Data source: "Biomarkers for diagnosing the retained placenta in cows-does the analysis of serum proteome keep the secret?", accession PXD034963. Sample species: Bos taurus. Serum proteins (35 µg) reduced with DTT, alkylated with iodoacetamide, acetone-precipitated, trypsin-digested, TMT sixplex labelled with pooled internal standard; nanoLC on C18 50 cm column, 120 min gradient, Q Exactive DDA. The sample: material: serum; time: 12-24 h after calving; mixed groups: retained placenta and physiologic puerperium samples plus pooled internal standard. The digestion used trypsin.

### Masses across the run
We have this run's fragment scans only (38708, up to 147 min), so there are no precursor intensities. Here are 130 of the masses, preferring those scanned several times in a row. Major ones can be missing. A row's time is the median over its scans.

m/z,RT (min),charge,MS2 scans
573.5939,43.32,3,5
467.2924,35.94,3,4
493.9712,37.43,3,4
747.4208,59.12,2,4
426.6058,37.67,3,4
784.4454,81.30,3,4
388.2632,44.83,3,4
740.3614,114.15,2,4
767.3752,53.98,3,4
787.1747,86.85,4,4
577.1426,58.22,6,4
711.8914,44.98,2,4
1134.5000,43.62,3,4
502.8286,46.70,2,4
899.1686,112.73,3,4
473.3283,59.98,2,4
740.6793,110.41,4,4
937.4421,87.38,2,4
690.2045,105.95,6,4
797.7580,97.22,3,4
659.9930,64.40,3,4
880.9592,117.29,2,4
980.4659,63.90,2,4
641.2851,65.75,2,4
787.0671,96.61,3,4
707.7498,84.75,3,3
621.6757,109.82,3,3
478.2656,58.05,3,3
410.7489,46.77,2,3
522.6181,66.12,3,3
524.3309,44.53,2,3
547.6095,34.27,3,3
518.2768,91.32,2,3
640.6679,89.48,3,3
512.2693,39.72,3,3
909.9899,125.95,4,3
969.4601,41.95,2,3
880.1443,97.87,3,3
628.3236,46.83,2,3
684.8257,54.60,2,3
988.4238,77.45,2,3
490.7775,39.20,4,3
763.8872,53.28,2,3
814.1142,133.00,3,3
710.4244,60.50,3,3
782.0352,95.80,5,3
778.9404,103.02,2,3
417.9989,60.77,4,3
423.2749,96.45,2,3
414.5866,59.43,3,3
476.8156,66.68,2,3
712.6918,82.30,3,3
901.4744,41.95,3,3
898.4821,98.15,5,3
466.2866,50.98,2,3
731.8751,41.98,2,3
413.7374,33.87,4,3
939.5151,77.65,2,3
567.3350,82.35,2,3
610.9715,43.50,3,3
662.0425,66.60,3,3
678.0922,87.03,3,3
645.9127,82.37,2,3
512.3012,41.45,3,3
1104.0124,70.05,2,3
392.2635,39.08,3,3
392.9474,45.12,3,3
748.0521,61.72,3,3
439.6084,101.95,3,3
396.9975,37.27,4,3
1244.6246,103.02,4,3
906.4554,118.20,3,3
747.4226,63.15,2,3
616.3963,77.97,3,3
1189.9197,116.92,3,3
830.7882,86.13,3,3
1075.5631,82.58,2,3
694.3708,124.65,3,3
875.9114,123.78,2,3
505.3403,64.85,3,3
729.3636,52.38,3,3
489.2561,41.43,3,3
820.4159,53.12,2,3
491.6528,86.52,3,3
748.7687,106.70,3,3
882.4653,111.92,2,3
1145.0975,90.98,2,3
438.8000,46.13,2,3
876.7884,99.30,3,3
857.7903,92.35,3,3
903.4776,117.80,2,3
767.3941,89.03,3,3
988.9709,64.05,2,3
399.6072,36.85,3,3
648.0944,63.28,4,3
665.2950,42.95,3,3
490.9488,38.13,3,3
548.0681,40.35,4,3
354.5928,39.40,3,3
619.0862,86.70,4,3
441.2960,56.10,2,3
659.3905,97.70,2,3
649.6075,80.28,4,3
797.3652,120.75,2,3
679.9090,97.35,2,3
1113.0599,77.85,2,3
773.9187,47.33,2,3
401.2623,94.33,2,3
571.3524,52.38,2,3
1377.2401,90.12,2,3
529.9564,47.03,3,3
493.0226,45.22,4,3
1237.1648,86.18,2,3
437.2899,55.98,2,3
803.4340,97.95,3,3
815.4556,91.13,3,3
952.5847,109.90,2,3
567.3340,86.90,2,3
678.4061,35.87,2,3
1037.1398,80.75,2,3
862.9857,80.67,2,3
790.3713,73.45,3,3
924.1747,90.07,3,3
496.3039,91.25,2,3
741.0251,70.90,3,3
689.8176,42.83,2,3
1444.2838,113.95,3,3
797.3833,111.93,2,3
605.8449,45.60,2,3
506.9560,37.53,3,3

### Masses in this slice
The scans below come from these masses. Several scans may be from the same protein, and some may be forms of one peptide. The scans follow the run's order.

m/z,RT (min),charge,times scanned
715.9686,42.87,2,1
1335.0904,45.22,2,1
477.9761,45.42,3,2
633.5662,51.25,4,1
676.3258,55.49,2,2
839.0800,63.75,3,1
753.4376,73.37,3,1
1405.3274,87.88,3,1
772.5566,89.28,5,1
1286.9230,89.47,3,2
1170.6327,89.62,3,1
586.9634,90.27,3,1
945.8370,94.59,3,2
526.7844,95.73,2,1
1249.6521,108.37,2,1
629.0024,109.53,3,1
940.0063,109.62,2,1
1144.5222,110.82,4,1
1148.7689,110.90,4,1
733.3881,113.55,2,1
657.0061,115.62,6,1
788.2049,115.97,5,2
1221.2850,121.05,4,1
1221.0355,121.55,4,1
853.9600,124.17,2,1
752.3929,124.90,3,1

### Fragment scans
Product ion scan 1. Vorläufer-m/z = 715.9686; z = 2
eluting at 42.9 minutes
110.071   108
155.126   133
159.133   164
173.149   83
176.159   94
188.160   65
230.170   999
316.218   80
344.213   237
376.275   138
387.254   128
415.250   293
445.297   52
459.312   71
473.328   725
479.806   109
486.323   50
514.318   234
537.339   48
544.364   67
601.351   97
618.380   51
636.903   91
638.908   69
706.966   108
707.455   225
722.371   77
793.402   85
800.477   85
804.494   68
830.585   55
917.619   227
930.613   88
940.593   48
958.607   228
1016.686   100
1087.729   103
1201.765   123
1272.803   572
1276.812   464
Candidate peptides: {"[+229.1629]-NAVSK[+229.1629]PK[+229.1629]": 0.99}
Annotated peaks:
cleaved tag 230.170
a1 316.218
b1 344.213
y1 376.275
a2 387.254
b2 415.250
internal SK[+229.1629] 445.297
y4++ 459.312
y2 473.328
b5++ 479.806
a3 486.323
b3 514.318
y6++ 544.364
b4 601.351
precursor-H2O++ 706.966
precursor-NH3++ 707.455
y3 830.585
y4 917.619
a5 930.613
b5-H2O 940.593
b5 958.607
y5 1016.686
y6 1087.729

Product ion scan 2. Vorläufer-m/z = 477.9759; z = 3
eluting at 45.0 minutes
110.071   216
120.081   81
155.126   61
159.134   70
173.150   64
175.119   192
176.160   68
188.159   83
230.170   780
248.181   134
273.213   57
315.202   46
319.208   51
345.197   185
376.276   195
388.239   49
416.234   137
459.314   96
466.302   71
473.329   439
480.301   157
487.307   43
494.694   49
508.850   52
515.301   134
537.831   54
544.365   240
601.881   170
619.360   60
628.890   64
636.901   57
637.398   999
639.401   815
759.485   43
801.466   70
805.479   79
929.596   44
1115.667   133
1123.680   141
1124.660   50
Relative to scan 1, this peptide measures about 0.98 Da heavier. Recurring here: that scan's y1, y2, y4++ and y6++. Moved by the same mass, divided by the ion's charge: scan 1's b1 to 345.197, b2 to 416.234, b3 to 515.301, b5++ to 480.301.
Candidate peptides: {"[+229.1629]-N[+0.9840]AVSK[+229.1629]PK[+229.1629]": 0.99}
Annotated peaks:
cleaved tag 230.170
b1 345.197
y1 376.276
a2 388.239
b2 416.234
y4++ 459.314
y2 473.329
b5++ 480.301
a3 487.307
y5++ 508.850
b3 515.301
y6++ 544.365

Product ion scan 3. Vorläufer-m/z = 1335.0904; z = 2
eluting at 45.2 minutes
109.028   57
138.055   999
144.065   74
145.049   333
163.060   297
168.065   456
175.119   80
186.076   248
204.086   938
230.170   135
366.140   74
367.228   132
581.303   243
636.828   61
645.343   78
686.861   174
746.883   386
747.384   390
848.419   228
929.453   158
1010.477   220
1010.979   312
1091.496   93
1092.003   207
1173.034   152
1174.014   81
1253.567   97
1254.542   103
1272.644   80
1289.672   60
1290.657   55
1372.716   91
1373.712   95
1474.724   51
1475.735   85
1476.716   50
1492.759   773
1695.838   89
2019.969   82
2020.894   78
Candidate peptides: {"[+229.1629]-HLN[+1378.4757]DTFSAR picked at isotope +1": 0.90}
Annotated peaks:
oxonium HexNAc fragment 138.055
oxonium HexNAc fragment 144.065
oxonium HexNAc-2H2O 168.065
y1 175.119
oxonium HexNAc-H2O 186.076
oxonium HexNAc 204.086
cleaved tag 230.170
oxonium HexHexNAc 366.140
b1 367.228
y5 581.303
Y0++ 645.343
Y1++ 746.883
Y1++ 13C 747.384
Y2++ 848.419
Y3++ 929.453
Y4++ 1010.477
Y4++ 13C 1010.979
Y5++ 1091.496
Y5++ 13C 1092.003
Y0 1289.672
Y1 1492.759
Y2 1695.838
Y4 2019.969

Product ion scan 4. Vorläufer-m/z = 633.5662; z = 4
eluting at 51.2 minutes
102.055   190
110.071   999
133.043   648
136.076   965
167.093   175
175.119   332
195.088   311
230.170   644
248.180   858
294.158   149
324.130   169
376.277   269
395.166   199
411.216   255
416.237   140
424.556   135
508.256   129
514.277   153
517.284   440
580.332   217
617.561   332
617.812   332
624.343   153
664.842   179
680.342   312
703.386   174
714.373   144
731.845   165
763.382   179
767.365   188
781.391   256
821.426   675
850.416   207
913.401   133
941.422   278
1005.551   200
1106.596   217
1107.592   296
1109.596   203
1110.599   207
Candidate peptides: {"[+229.1629]-GETYTC[+57.0215]VVGHEALPHM[+15.9949]VTER": 0.90}
Annotated peaks:
E immonium 102.055
H immonium 110.071
C(cam) immonium 133.043
Y immonium 136.076
y1 175.119
cleaved tag 230.170
internal VGH 294.158
internal GHE 324.130
internal GHEA 395.166
b2 416.237
b3 517.284
precursor-CH4SO++++ 617.561
precursor-CH4SO++++ 13C 617.812
b4 680.342
b11++ 731.845
b5-H2O 763.382
b12++ 767.365
b5 781.391
y7-CH4SO 821.426
b6 941.422
y9-CH4SO 1005.551

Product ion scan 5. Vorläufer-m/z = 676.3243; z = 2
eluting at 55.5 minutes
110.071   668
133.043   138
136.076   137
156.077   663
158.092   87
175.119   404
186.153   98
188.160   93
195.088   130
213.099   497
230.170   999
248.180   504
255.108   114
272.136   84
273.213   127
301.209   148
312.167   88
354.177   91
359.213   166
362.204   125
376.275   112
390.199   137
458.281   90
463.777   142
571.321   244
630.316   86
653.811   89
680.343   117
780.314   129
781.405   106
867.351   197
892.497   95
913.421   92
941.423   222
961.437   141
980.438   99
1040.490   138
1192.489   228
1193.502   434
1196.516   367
Candidate peptides: {"[+229.1629]-GETYTC[+57.0215]VVGH": 0.90}
Annotated peaks:
H immonium 110.071
C(cam) immonium 133.043
Y immonium 136.076
y1 156.077
y2-H2O 195.088
y2 213.099
cleaved tag 230.170
y3 312.167
b4 680.343
b6 941.423
b7 1040.490

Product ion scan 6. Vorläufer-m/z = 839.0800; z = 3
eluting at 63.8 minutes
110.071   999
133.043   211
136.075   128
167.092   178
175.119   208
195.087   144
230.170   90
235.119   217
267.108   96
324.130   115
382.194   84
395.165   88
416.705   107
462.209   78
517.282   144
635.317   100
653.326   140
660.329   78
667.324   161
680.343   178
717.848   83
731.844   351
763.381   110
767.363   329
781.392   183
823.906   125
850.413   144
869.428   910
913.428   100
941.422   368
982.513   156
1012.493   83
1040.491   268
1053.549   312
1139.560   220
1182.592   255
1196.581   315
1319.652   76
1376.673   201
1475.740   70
Relative to scan 4, the neutral mass is about 16.02 Da lighter. Recurring here: scan 4's b3, b4, b5, b6, b11++, b12++ and y1.
Candidate peptides: {"[+229.1629]-GETYTC[+57.0215]VVGHEALPHMVTER": 0.99}
Annotated peaks:
H immonium 110.071
C(cam) immonium 133.043
Y immonium 136.075
internal GH-CO 167.092
y1 175.119
internal GH 195.087
cleaved tag 230.170
internal PH 235.119
internal HE 267.108
internal GHE 324.130
internal GHEA 395.165
b3 517.282
y5 635.317
y11++ 660.329
b10++ 667.324
b4 680.343
b11++ 731.844
b5-H2O 763.381
b12++ 767.363
b5 781.392
b13++ 823.906
y7 869.428
a6 913.428
b6 941.422
y8 982.513
a7 1012.493
b7 1040.491
y9 1053.549
b8 1139.560
y10 1182.592
b9 1196.581
y11 1319.652
y12 1376.673
y13 1475.740

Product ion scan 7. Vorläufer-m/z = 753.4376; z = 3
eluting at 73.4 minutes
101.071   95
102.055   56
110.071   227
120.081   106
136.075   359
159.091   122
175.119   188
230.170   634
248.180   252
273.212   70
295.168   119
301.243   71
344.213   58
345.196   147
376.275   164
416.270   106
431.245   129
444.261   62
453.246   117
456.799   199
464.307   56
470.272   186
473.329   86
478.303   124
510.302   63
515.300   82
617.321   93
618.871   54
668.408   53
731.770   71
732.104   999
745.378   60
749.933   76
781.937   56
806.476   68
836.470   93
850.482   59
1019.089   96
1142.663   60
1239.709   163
Candidate peptides: {"[+229.1629]-DVAM[+15.9949]K[+229.1629]PPSVYLLPPTR": 0.99}
Annotated peaks:
Y immonium 136.075
y1 175.119
cleaved tag 230.170
b1 345.196
a2 416.270
b2 444.261
y4-NH3 453.246
y4 470.272
b5++ 510.302
b3 515.300
precursor-CH4SO+++ 732.104
b10++ 781.937
y10 1142.663
y11 1239.709

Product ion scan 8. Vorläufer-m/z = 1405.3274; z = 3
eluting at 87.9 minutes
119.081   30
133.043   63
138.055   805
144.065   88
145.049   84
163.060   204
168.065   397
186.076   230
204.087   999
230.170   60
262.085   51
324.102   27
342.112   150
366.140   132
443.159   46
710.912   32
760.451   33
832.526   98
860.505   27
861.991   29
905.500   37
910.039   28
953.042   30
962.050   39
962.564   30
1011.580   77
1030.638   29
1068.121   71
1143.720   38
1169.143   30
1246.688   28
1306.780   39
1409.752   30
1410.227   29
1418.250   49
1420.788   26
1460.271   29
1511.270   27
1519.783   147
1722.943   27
Candidate peptides: {"[+229.1629]-STGK[+229.1629]PTLYN[+1378.4757]VSLVLSDTASTC[+57.0215]Y": 0.90}
Annotated peaks:
C(cam) immonium 133.043
oxonium HexNAc fragment 138.055
oxonium HexNAc fragment 144.065
oxonium HexNAc-2H2O 168.065
oxonium HexNAc-H2O 186.076
oxonium HexNAc 204.087
cleaved tag 230.170
internal TC[+57.0215] 262.085
y2-H2O 324.102
y2 342.112
oxonium HexHexNAc 366.140
y3 443.159
b9++ 710.912
b10++ 760.451
b4 832.526
b12++ 860.505
b13++ 910.039
b6 1030.638
b7 1143.720
b8 1306.780
Y0++ 1418.250
Y1++ 1519.783

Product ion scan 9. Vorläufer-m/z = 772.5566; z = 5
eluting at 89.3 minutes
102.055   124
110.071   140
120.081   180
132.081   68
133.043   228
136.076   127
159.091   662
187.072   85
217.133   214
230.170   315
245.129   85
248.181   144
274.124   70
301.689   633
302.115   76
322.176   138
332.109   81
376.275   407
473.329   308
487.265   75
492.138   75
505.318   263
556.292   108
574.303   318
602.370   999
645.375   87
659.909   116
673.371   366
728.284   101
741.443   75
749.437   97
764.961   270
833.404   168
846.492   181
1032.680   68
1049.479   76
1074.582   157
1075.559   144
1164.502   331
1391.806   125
Candidate peptides: {"[+229.1629]-GEASVC[+57.0215]SEDWESGEEFTC[+57.0215]TVAHSDLPFPEK[+229.1629]": 0.90}
Annotated peaks:
E immonium 102.055
H immonium 110.071
F immonium 120.081
C(cam) immonium 133.043
W immonium 159.091
internal GE 187.072
internal PF-CO 217.133
cleaved tag 230.170
internal PF 245.129
y3++ 301.689
internal DW 302.115
internal SED 332.109
y1 376.275
internal C[+57.0215]SED 492.138
y2 505.318
b4-H2O 556.292
b4 574.303
y3 602.370
a5 645.375
b5 673.371
y4 749.437
b6 833.404
y5 846.492
b8 1049.479
b9 1164.502

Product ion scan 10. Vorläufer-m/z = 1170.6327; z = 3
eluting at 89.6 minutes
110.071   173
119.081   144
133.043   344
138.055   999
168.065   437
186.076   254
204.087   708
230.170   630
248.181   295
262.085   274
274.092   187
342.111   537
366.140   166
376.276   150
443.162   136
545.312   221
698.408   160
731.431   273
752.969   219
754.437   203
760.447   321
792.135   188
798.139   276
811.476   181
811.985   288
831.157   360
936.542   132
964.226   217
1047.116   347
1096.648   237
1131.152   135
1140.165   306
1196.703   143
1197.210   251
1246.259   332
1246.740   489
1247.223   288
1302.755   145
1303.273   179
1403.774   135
Candidate peptides: {"[+229.1629]-TVDK[+229.1629]STGK[+229.1629]PTLYNVSLVLSDTASTC[+57.0215]Y picked at isotope +2": 0.90}
Annotated peaks:
C(cam) immonium 133.043
cleaved tag 230.170
y2 342.111
y3 443.162
b3 545.312
b8++ 752.969
b13++ 1047.116
b14++ 1096.648
b15-H2O++ 1131.152
b15++ 1140.165
b16++ 1196.703
b16++ 13C 1197.210

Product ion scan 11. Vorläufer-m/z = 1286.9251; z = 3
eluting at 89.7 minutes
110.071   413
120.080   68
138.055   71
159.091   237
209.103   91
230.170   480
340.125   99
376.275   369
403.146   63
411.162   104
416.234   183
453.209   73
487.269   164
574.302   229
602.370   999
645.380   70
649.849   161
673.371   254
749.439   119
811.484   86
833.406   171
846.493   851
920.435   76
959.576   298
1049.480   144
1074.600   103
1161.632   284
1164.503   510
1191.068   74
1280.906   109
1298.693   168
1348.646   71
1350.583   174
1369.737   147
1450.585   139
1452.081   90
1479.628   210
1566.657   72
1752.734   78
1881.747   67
Same neutral mass as scan 9, in a different charge state and at about the same time. The peaks in common include scan 9's b5, b6, b8, b9, y1, y3, y4 and y5.
Candidate peptides: {"[+229.1629]-GEASVC[+57.0215]SEDWESGEEFTC[+57.0215]TVAHSDLPFPEK[+229.1629]": 0.99}
Annotated peaks:
H immonium 110.071
F immonium 120.080
W immonium 159.091
internal AH 209.103
cleaved tag 230.170
internal HSD 340.125
y1 376.275
internal ESGE 403.146
internal AHSD 411.162
b2 416.234
internal HSDL 453.209
b3 487.269
b4 574.302
y3 602.370
a5 645.380
y9++ 649.849
b5 673.371
y4 749.439
b6 833.406
y5 846.493
b7 920.435
y6 959.576
b8 1049.480
y7 1074.600
y8 1161.632
b9 1164.503
precursor-H2O+++ 1280.906
y9 1298.693
b10 1350.583
y10 1369.737
b24++ 1450.585
b11 1479.628
b12 1566.657
b14 1752.734
b15 1881.747

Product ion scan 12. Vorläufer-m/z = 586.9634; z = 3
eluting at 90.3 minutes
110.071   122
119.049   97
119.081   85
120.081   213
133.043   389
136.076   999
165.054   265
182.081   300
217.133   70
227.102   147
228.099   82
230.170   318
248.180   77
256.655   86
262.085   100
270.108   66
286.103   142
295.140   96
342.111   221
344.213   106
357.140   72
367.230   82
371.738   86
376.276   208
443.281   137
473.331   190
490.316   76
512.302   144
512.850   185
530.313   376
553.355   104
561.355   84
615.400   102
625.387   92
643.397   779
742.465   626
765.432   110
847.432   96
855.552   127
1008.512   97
Candidate peptides: {"[+229.1629]-NVSLVLSDTASTC[+57.0215]Y": 0.99}
Annotated peaks:
C(cam) immonium 133.043
Y immonium 136.076
y1 182.081
cleaved tag 230.170
internal TC[+57.0215] 262.085
y2 342.111
b1 344.213
b2 443.281
b3-H2O 512.302
b3 530.313
a4 615.400
b4-H2O 625.387
b4 643.397
b5 742.465
b6 855.552

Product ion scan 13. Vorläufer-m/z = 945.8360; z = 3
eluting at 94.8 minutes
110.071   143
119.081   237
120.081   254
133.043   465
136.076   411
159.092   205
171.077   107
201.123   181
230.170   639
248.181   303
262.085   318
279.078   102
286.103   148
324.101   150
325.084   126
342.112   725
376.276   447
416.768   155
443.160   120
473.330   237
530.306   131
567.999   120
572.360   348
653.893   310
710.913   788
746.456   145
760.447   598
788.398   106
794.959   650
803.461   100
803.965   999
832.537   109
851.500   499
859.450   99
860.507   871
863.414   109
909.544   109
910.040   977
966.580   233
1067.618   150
Candidate peptides: {"[+229.1629]-STGK[+229.1629]PTLYNVSLVLSDTASTC[+57.0215]Y": 0.99}
Annotated peaks:
C(cam) immonium 133.043
Y immonium 136.076
internal SL 201.123
cleaved tag 230.170
internal TC[+57.0215] 262.085
y2-H2O 324.101
y2 342.112
b4++ 416.768
y3 443.160
b7++ 572.360
b8++ 653.893
b9++ 710.913
b10++ 760.447
b11-H2O++ 794.959
b11++ 803.965
b12-H2O++ 851.500
b12++ 860.507
b13++ 910.040
b14++ 966.580
b16++ 1067.618

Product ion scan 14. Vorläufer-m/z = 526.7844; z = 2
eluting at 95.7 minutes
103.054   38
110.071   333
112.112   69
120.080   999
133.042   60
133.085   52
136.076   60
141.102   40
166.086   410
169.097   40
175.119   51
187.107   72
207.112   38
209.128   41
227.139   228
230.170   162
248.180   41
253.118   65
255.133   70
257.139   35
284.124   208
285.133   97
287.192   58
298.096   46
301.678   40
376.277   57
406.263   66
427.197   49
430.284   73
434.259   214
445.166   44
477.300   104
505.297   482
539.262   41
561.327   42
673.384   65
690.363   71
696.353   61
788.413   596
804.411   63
Candidate peptides: {"[+229.1629]-GFAPADVF": 0.98}
Annotated peaks:
F immonium 120.080
internal AP-CO 141.102
y1 166.086
internal AP 169.097
cleaved tag 230.170
internal PAD 284.124
b1 287.192
a2 406.263
b2 434.259
a3 477.300
b3 505.297
b5 673.384
b6 788.413

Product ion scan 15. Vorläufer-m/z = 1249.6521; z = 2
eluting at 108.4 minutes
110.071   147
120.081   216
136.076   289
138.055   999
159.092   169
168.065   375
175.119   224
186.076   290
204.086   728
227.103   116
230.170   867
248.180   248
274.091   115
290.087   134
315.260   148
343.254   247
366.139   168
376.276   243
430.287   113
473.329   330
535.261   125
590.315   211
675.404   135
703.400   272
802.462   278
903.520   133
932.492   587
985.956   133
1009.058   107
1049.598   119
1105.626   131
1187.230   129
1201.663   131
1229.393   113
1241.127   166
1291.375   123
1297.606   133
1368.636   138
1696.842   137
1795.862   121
Candidate peptides: {"[+229.1629]-LSC[+57.0215]LVTNLASYDGLNISWSR": 0.99}
Annotated peaks:
Y immonium 136.076
W immonium 159.092
y1 175.119
cleaved tag 230.170
a1 315.260
b1 343.254
b2 430.287
y4 535.261
b3 590.315
a4 675.404
b4 703.400
b5 802.462
b6 903.520
y8 932.492
b9 1201.663
precursor-NH3++ 1241.127
y11 1297.606
y12 1368.636
y15 1696.842
y16 1795.862

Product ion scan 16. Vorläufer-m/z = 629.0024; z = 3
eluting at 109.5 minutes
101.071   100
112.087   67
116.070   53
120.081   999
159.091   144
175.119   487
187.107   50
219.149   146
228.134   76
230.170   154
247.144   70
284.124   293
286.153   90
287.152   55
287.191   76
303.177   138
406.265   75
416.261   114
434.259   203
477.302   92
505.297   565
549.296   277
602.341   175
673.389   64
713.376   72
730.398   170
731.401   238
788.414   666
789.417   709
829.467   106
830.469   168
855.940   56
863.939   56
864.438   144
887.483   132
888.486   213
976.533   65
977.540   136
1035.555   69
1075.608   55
Against scan 14, this peptide measures about 832.43 Da heavier. The peaks in common include scan 14's b1, b2, b3 and b5.
Candidate peptides: {"[+229.1629]-GFAPADVFVQWLQR with a sodium ion in place of a proton (+21.982 Da); the site is not settled": 0.90}
Annotated peaks:
Q immonium 101.071
R-NH3 immonium 112.087
F immonium 120.081
W immonium 159.091
y1 175.119
internal VF-CO 219.149
internal VQ 228.134
cleaved tag 230.170
internal VF 247.144
y2-NH3 286.153
b1 287.191
y2 303.177
a2 406.265
y3 416.261
b2 434.259
a3 477.302
b3 505.297
b5 673.389
y5-NH3 713.376
y5 730.398
y6 829.467
y7 976.533
y8 1075.608

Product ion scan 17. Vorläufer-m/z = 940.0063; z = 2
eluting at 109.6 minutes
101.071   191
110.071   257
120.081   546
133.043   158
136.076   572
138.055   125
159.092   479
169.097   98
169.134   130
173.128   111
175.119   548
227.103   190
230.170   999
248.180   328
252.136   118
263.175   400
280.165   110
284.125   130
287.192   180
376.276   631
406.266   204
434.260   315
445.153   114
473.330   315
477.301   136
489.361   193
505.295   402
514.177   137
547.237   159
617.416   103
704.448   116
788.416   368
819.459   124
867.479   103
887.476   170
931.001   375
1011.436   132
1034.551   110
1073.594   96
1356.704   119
Against scan 16, the neutral mass is about 5.99 Da lighter. The peaks in common include that scan's b1, b2, b3 and y1.
Candidate peptides: {"[+229.1629]-GFAPADVFVQW[+15.9949]LQR": 0.70, "none of these": 0.30}
Annotated peaks:
Q immonium 101.071
F immonium 120.081
W immonium 159.092
y1 175.119
cleaved tag 230.170
internal PAD 284.125
b1 287.192
a2 406.266
b2 434.260
a3 477.301
b3 505.295
b6 788.416
b7 887.476
precursor-H2O++ 931.001
b8 1034.551
y11-H2O 1356.704

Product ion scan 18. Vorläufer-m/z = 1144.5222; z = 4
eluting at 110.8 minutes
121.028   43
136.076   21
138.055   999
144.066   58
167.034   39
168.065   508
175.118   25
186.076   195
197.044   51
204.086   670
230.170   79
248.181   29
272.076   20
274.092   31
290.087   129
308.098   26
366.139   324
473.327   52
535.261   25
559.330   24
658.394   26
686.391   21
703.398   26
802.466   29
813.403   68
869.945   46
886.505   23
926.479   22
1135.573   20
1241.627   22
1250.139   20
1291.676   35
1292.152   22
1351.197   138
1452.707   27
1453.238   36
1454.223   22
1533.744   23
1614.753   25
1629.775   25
Candidate peptides: {"[+229.1629]-LSC[+57.0215]LVTNLASYDGLNISWSR, glycosylated (about 2077 Da of glycan, composition uncertain)": 0.90}
Annotated peaks:
Y immonium 136.076
oxonium HexNAc fragment 138.055
oxonium HexNAc fragment 144.066
oxonium HexNAc-2H2O 168.065
y1 175.118
oxonium HexNAc-H2O 186.076
oxonium HexNAc 204.086
cleaved tag 230.170
oxonium HexHexNAc 366.139
y4 535.261
b4 703.398
b5 802.466
Y1++ 1351.197
Y2++ 1452.707
Y3++ 1533.744
Y4++ 1614.753

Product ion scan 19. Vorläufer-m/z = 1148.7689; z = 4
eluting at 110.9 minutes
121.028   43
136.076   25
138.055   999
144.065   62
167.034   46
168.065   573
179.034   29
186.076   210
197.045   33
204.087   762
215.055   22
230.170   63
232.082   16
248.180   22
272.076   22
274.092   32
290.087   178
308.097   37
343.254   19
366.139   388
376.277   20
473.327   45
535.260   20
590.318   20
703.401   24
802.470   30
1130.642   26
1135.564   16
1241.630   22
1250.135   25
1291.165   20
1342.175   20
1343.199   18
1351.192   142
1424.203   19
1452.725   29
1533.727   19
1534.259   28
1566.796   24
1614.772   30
Candidate peptides: {"[+229.1629]-LSC[+57.0215]LVTNLASYDGLNISWSR plus an N-glycan near 2093 Da; its composition is open, taking the precursor as the M+1 isotope peak": 0.90}
Annotated peaks:
Y immonium 136.076
oxonium HexNAc fragment 138.055
oxonium HexNAc fragment 144.065
oxonium HexNAc-2H2O 168.065
oxonium HexNAc-H2O 186.076
oxonium HexNAc 204.087
cleaved tag 230.170
b1 343.254
oxonium HexHexNAc 366.139
y4 535.260
b3 590.318
b4 703.401
b5 802.470
b8 1130.642
Y1++ 1351.192
Y1+Fuc++ 1424.203
Y2++ 1452.725
b12 1566.796
Y4++ 1614.772

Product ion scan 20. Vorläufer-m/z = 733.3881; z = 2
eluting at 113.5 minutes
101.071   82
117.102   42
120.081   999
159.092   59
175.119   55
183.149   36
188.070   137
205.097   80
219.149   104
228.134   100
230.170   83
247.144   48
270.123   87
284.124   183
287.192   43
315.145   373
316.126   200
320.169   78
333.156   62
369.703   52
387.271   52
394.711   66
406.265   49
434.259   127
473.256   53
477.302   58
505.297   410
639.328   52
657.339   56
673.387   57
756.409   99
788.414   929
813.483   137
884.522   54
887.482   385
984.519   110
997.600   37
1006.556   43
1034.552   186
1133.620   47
Against scan 14, this peptide measures about 413.21 Da heavier. Recurring here: scan 14's b1, b2, b3, b5 and b6.
Candidate peptides: {"[+229.1629]-GFAPADVFVQW": 0.99}
Annotated peaks:
Q immonium 101.071
F immonium 120.081
W immonium 159.092
y1 205.097
internal VF-CO 219.149
internal VQ 228.134
cleaved tag 230.170
internal VF 247.144
internal PAD 284.124
b1 287.192
y2-H2O 315.145
y2-NH3 316.126
y2 333.156
a2 406.265
b2 434.259
a3 477.302
b3 505.297
b5 673.387
b6 788.414
b7 887.482
a8 1006.556
b8 1034.552
b9 1133.620

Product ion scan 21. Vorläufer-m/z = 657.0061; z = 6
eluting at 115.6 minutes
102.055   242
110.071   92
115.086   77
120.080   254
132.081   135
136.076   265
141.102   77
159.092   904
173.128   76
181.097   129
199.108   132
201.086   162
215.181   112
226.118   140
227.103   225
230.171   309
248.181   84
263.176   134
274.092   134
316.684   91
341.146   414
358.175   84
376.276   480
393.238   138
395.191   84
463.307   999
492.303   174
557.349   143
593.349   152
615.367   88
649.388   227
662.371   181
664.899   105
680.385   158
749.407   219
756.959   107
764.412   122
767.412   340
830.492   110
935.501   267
Candidate peptides: {"[+229.1629]-YVTSSPAPEPQDPSVYFVHSILTVAEEDWSK[+229.1629]": 0.90}
Annotated peaks:
E immonium 102.055
H immonium 110.071
F immonium 120.080
Y immonium 136.076
W immonium 159.092
internal PE-CO 199.108
internal AE 201.086
internal PQ 226.118
internal PE 227.103
cleaved tag 230.171
y3-NH3++ 316.684
internal PQD 341.146
y1 376.276
b1 393.238
internal PAPE 395.191
y2 463.307
b2 492.303
b3 593.349
y3 649.388
b4-H2O 662.371
b4 680.385
b5-H2O 749.407
y4 764.412
b5 767.412
b7 935.501

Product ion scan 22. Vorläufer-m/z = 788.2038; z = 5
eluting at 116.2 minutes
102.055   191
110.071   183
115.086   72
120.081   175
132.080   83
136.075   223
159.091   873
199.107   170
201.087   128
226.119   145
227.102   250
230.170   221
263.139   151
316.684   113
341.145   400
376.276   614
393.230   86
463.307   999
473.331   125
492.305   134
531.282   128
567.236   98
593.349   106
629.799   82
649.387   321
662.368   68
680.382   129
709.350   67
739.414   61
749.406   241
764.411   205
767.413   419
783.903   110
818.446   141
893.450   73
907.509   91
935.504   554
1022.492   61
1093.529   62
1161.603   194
The same neutral mass as scan 21, at another charge. The peaks in common include that scan's b3, b4, b5, b7, y1, y2, y3 and y4.
Candidate peptides: {"[+229.1629]-YVTSSPAPEPQDPSVYFVHSILTVAEEDWSK[+229.1629]": 0.90}
Annotated peaks:
E immonium 102.055
H immonium 110.071
F immonium 120.081
Y immonium 136.075
W immonium 159.091
internal PE-CO 199.107
internal AE 201.087
internal PQ 226.119
internal PE 227.102
cleaved tag 230.170
internal VY 263.139
y3-NH3++ 316.684
internal PQD 341.145
y1 376.276
b1 393.230
y2 463.307
b2 492.305
b3 593.349
y3 649.387
b4-H2O 662.368
b4 680.382
a5 739.414
b5-H2O 749.406
y4 764.411
b5 767.413
y5 893.450
a7 907.509
b7 935.504
y6 1022.492
y7 1093.529
b9 1161.603

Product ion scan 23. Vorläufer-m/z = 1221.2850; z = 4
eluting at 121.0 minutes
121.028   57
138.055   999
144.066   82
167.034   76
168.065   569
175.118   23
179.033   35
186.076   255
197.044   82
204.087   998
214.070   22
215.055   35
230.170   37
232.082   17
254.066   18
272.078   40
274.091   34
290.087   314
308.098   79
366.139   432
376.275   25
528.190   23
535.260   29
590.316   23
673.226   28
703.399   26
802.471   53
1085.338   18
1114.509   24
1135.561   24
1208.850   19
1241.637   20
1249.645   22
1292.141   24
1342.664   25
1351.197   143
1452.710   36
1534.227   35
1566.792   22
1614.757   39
Candidate peptides: no confident match

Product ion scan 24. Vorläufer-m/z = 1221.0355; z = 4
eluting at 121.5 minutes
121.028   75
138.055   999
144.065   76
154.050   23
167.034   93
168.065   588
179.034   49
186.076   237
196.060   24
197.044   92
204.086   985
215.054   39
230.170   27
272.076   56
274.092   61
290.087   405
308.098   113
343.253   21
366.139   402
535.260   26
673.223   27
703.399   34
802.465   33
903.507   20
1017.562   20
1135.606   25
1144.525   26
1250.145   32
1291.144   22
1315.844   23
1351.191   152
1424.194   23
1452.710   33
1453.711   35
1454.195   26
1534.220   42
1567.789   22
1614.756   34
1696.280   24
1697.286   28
Candidate peptides: {"[+229.1629]-LSC[+57.0215]LVTNLASYDGLN[+2382.8202]ISWSR": 0.90}
Annotated peaks:
oxonium HexNAc fragment 138.055
oxonium HexNAc fragment 144.065
oxonium HexNAc-2H2O 168.065
oxonium HexNAc-H2O 186.076
oxonium HexNAc 204.086
cleaved tag 230.170
oxonium NeuAc-H2O 274.092
oxonium NeuGc-H2O 290.087
oxonium NeuGc 308.098
b1 343.253
oxonium HexHexNAc 366.139
y4 535.260
b4 703.399
b5 802.465
b6 903.507
b7 1017.562
Y1++ 1351.191
Y2++ 1452.710

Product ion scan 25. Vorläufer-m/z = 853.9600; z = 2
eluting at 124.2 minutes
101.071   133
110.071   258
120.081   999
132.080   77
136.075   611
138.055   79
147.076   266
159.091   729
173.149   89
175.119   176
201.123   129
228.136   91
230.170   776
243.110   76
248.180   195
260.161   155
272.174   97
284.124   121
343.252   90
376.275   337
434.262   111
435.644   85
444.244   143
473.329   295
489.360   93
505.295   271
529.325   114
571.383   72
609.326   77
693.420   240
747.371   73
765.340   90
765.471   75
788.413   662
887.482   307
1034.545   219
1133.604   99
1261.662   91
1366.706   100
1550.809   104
Compared with scan 20, this peptide measures about 241.14 Da heavier. The peaks in common include scan 20's b2, b3, b6, b7, b8 and b9.
Candidate peptides: {"[+229.1629]-GFAPADVFVQWLQ": 0.98}
Annotated peaks:
Q immonium 101.071
F immonium 120.081
y1 147.076
W immonium 159.091
internal VQ 228.136
cleaved tag 230.170
y2 260.161
internal PAD 284.124
b2 434.262
b3 505.295
b6 788.413
b7 887.482
b8 1034.545
b9 1133.604
b10 1261.662

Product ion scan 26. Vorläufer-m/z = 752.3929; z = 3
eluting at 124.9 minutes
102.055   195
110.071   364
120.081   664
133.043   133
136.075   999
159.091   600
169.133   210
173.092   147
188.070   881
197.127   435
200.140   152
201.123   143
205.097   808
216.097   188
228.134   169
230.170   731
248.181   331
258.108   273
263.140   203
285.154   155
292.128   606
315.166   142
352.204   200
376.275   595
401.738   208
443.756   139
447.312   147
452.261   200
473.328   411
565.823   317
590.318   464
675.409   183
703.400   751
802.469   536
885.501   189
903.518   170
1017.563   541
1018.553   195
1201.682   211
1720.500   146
Compared with scan 15, this peptide measures about 243.13 Da lighter. Recurring here: scan 15's b3, b4, b5, b6 and b9. Moved by the same mass: that scan's y4 to 292.128 (y2 here).
Candidate peptides: {"[+229.1629]-LSC[+57.0215]LVTNLASYDGLNISW": 0.90}
Annotated peaks:
C(cam) immonium 133.043
Y immonium 136.075
W immonium 159.091
internal NL-CO 200.140
internal VT 201.123
y1 205.097
internal TN 216.097
internal NL 228.134
cleaved tag 230.170
internal GLN 285.154
y2 292.128
internal VTN 315.166
b3 590.318
a4 675.409
b4 703.400
b5 802.469
b6-H2O 885.501
b6 903.518
b7 1017.563
b9 1201.682

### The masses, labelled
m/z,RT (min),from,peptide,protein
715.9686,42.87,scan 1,[+229.1629]-NAVSK[+229.1629]PK[+229.1629],Ig mu chain C region (A0A3Q1M032)
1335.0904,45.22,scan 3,[+229.1629]-HLN[+1378.4757]DTFSAR picked at isotope +1,Ig mu chain C region (A0A3Q1M032)
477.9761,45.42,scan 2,[+229.1629]-N[+0.9840]AVSK[+229.1629]PK[+229.1629],Ig mu chain C region (A0A3Q1M032)
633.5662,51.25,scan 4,[+229.1629]-GETYTC[+57.0215]VVGHEALPHM[+15.9949]VTER,Ig mu chain C region (A0A3Q1M032)
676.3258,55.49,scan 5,[+229.1629]-GETYTC[+57.0215]VVGH,Ig mu chain C region (A0A3Q1M032)
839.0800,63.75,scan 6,[+229.1629]-GETYTC[+57.0215]VVGHEALPHMVTER,Ig mu chain C region (A0A3Q1M032)
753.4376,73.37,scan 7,[+229.1629]-DVAM[+15.9949]K[+229.1629]PPSVYLLPPTR,Ig mu chain C region (A0A3Q1M032)
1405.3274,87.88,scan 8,[+229.1629]-STGK[+229.1629]PTLYN[+1378.4757]VSLVLSDTASTC[+57.0215]Y,Ig mu chain C region (A0A3Q1M032)
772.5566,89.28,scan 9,[+229.1629]-GEASVC[+57.0215]SEDWESGEEFTC[+57.0215]TVAHSDLPFPEK[+229.1629],Ig mu chain C region (A0A3Q1M032)
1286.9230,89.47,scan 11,[+229.1629]-GEASVC[+57.0215]SEDWESGEEFTC[+57.0215]TVAHSDLPFPEK[+229.1629],Ig mu chain C region (A0A3Q1M032)
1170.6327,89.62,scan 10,[+229.1629]-TVDK[+229.1629]STGK[+229.1629]PTLYNVSLVLSDTASTC[+57.0215]Y picked at isotope +2,Ig mu chain C region (A0A3Q1M032)
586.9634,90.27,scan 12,[+229.1629]-NVSLVLSDTASTC[+57.0215]Y,Ig mu chain C region (A0A3Q1M032)
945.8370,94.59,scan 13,[+229.1629]-STGK[+229.1629]PTLYNVSLVLSDTASTC[+57.0215]Y,Ig mu chain C region (A0A3Q1M032)
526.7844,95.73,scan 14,[+229.1629]-GFAPADVF,Ig mu chain C region (A0A3Q1M032)
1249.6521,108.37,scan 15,[+229.1629]-LSC[+57.0215]LVTNLASYDGLNISWSR,Ig mu chain C region (A0A3Q1M032)
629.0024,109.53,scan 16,[+229.1629]-GFAPADVFVQWLQR + a sodium ion in place of a proton (+21.982 Da) (site open),Ig mu chain C region (A0A3Q1M032)
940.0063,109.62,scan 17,[+229.1629]-GFAPADVFVQW[+15.9949]LQR (uncertain),"Ig mu chain C region (A0A3Q1M032), if the peptide is right"
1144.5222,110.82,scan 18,"[+229.1629]-LSC[+57.0215]LVTNLASYDGLNISWSR with an N-glycan of about 2077 Da, composition not settled",Ig mu chain C region (A0A3Q1M032)
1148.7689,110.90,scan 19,"[+229.1629]-LSC[+57.0215]LVTNLASYDGLNISWSR, glycosylated (about 2093 Da of glycan, composition uncertain), taking the precursor as the M+1 isotope peak",Ig mu chain C region (A0A3Q1M032)
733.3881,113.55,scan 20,[+229.1629]-GFAPADVFVQW,Ig mu chain C region (A0A3Q1M032)
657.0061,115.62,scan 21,[+229.1629]-YVTSSPAPEPQDPSVYFVHSILTVAEEDWSK[+229.1629],Ig mu chain C region (A0A3Q1M032)
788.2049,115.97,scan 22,[+229.1629]-YVTSSPAPEPQDPSVYFVHSILTVAEEDWSK[+229.1629],Ig mu chain C region (A0A3Q1M032)
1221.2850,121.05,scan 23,no label,-
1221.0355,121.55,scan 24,[+229.1629]-LSC[+57.0215]LVTNLASYDGLN[+2382.8202]ISWSR,Ig mu chain C region (A0A3Q1M032)
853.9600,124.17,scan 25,[+229.1629]-GFAPADVFVQWLQ,Ig mu chain C region (A0A3Q1M032)
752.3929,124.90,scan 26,[+229.1629]-LSC[+57.0215]LVTNLASYDGLNISW,Ig mu chain C region (A0A3Q1M032)

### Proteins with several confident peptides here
- Scans 1, 2, 3, 4, 5, 6, 7, 8, 9, 10, 11, 12, 13, 14, 15, 16, 18, 19, 20, 21, 22, 24, 25 and 26: 16 peptides of Ig mu chain C region (A0A3Q1M032). These scans cover residues 293-312, 327-388, 405-418 and 427-503 of its 503 residues. Scan 17 may belong here too.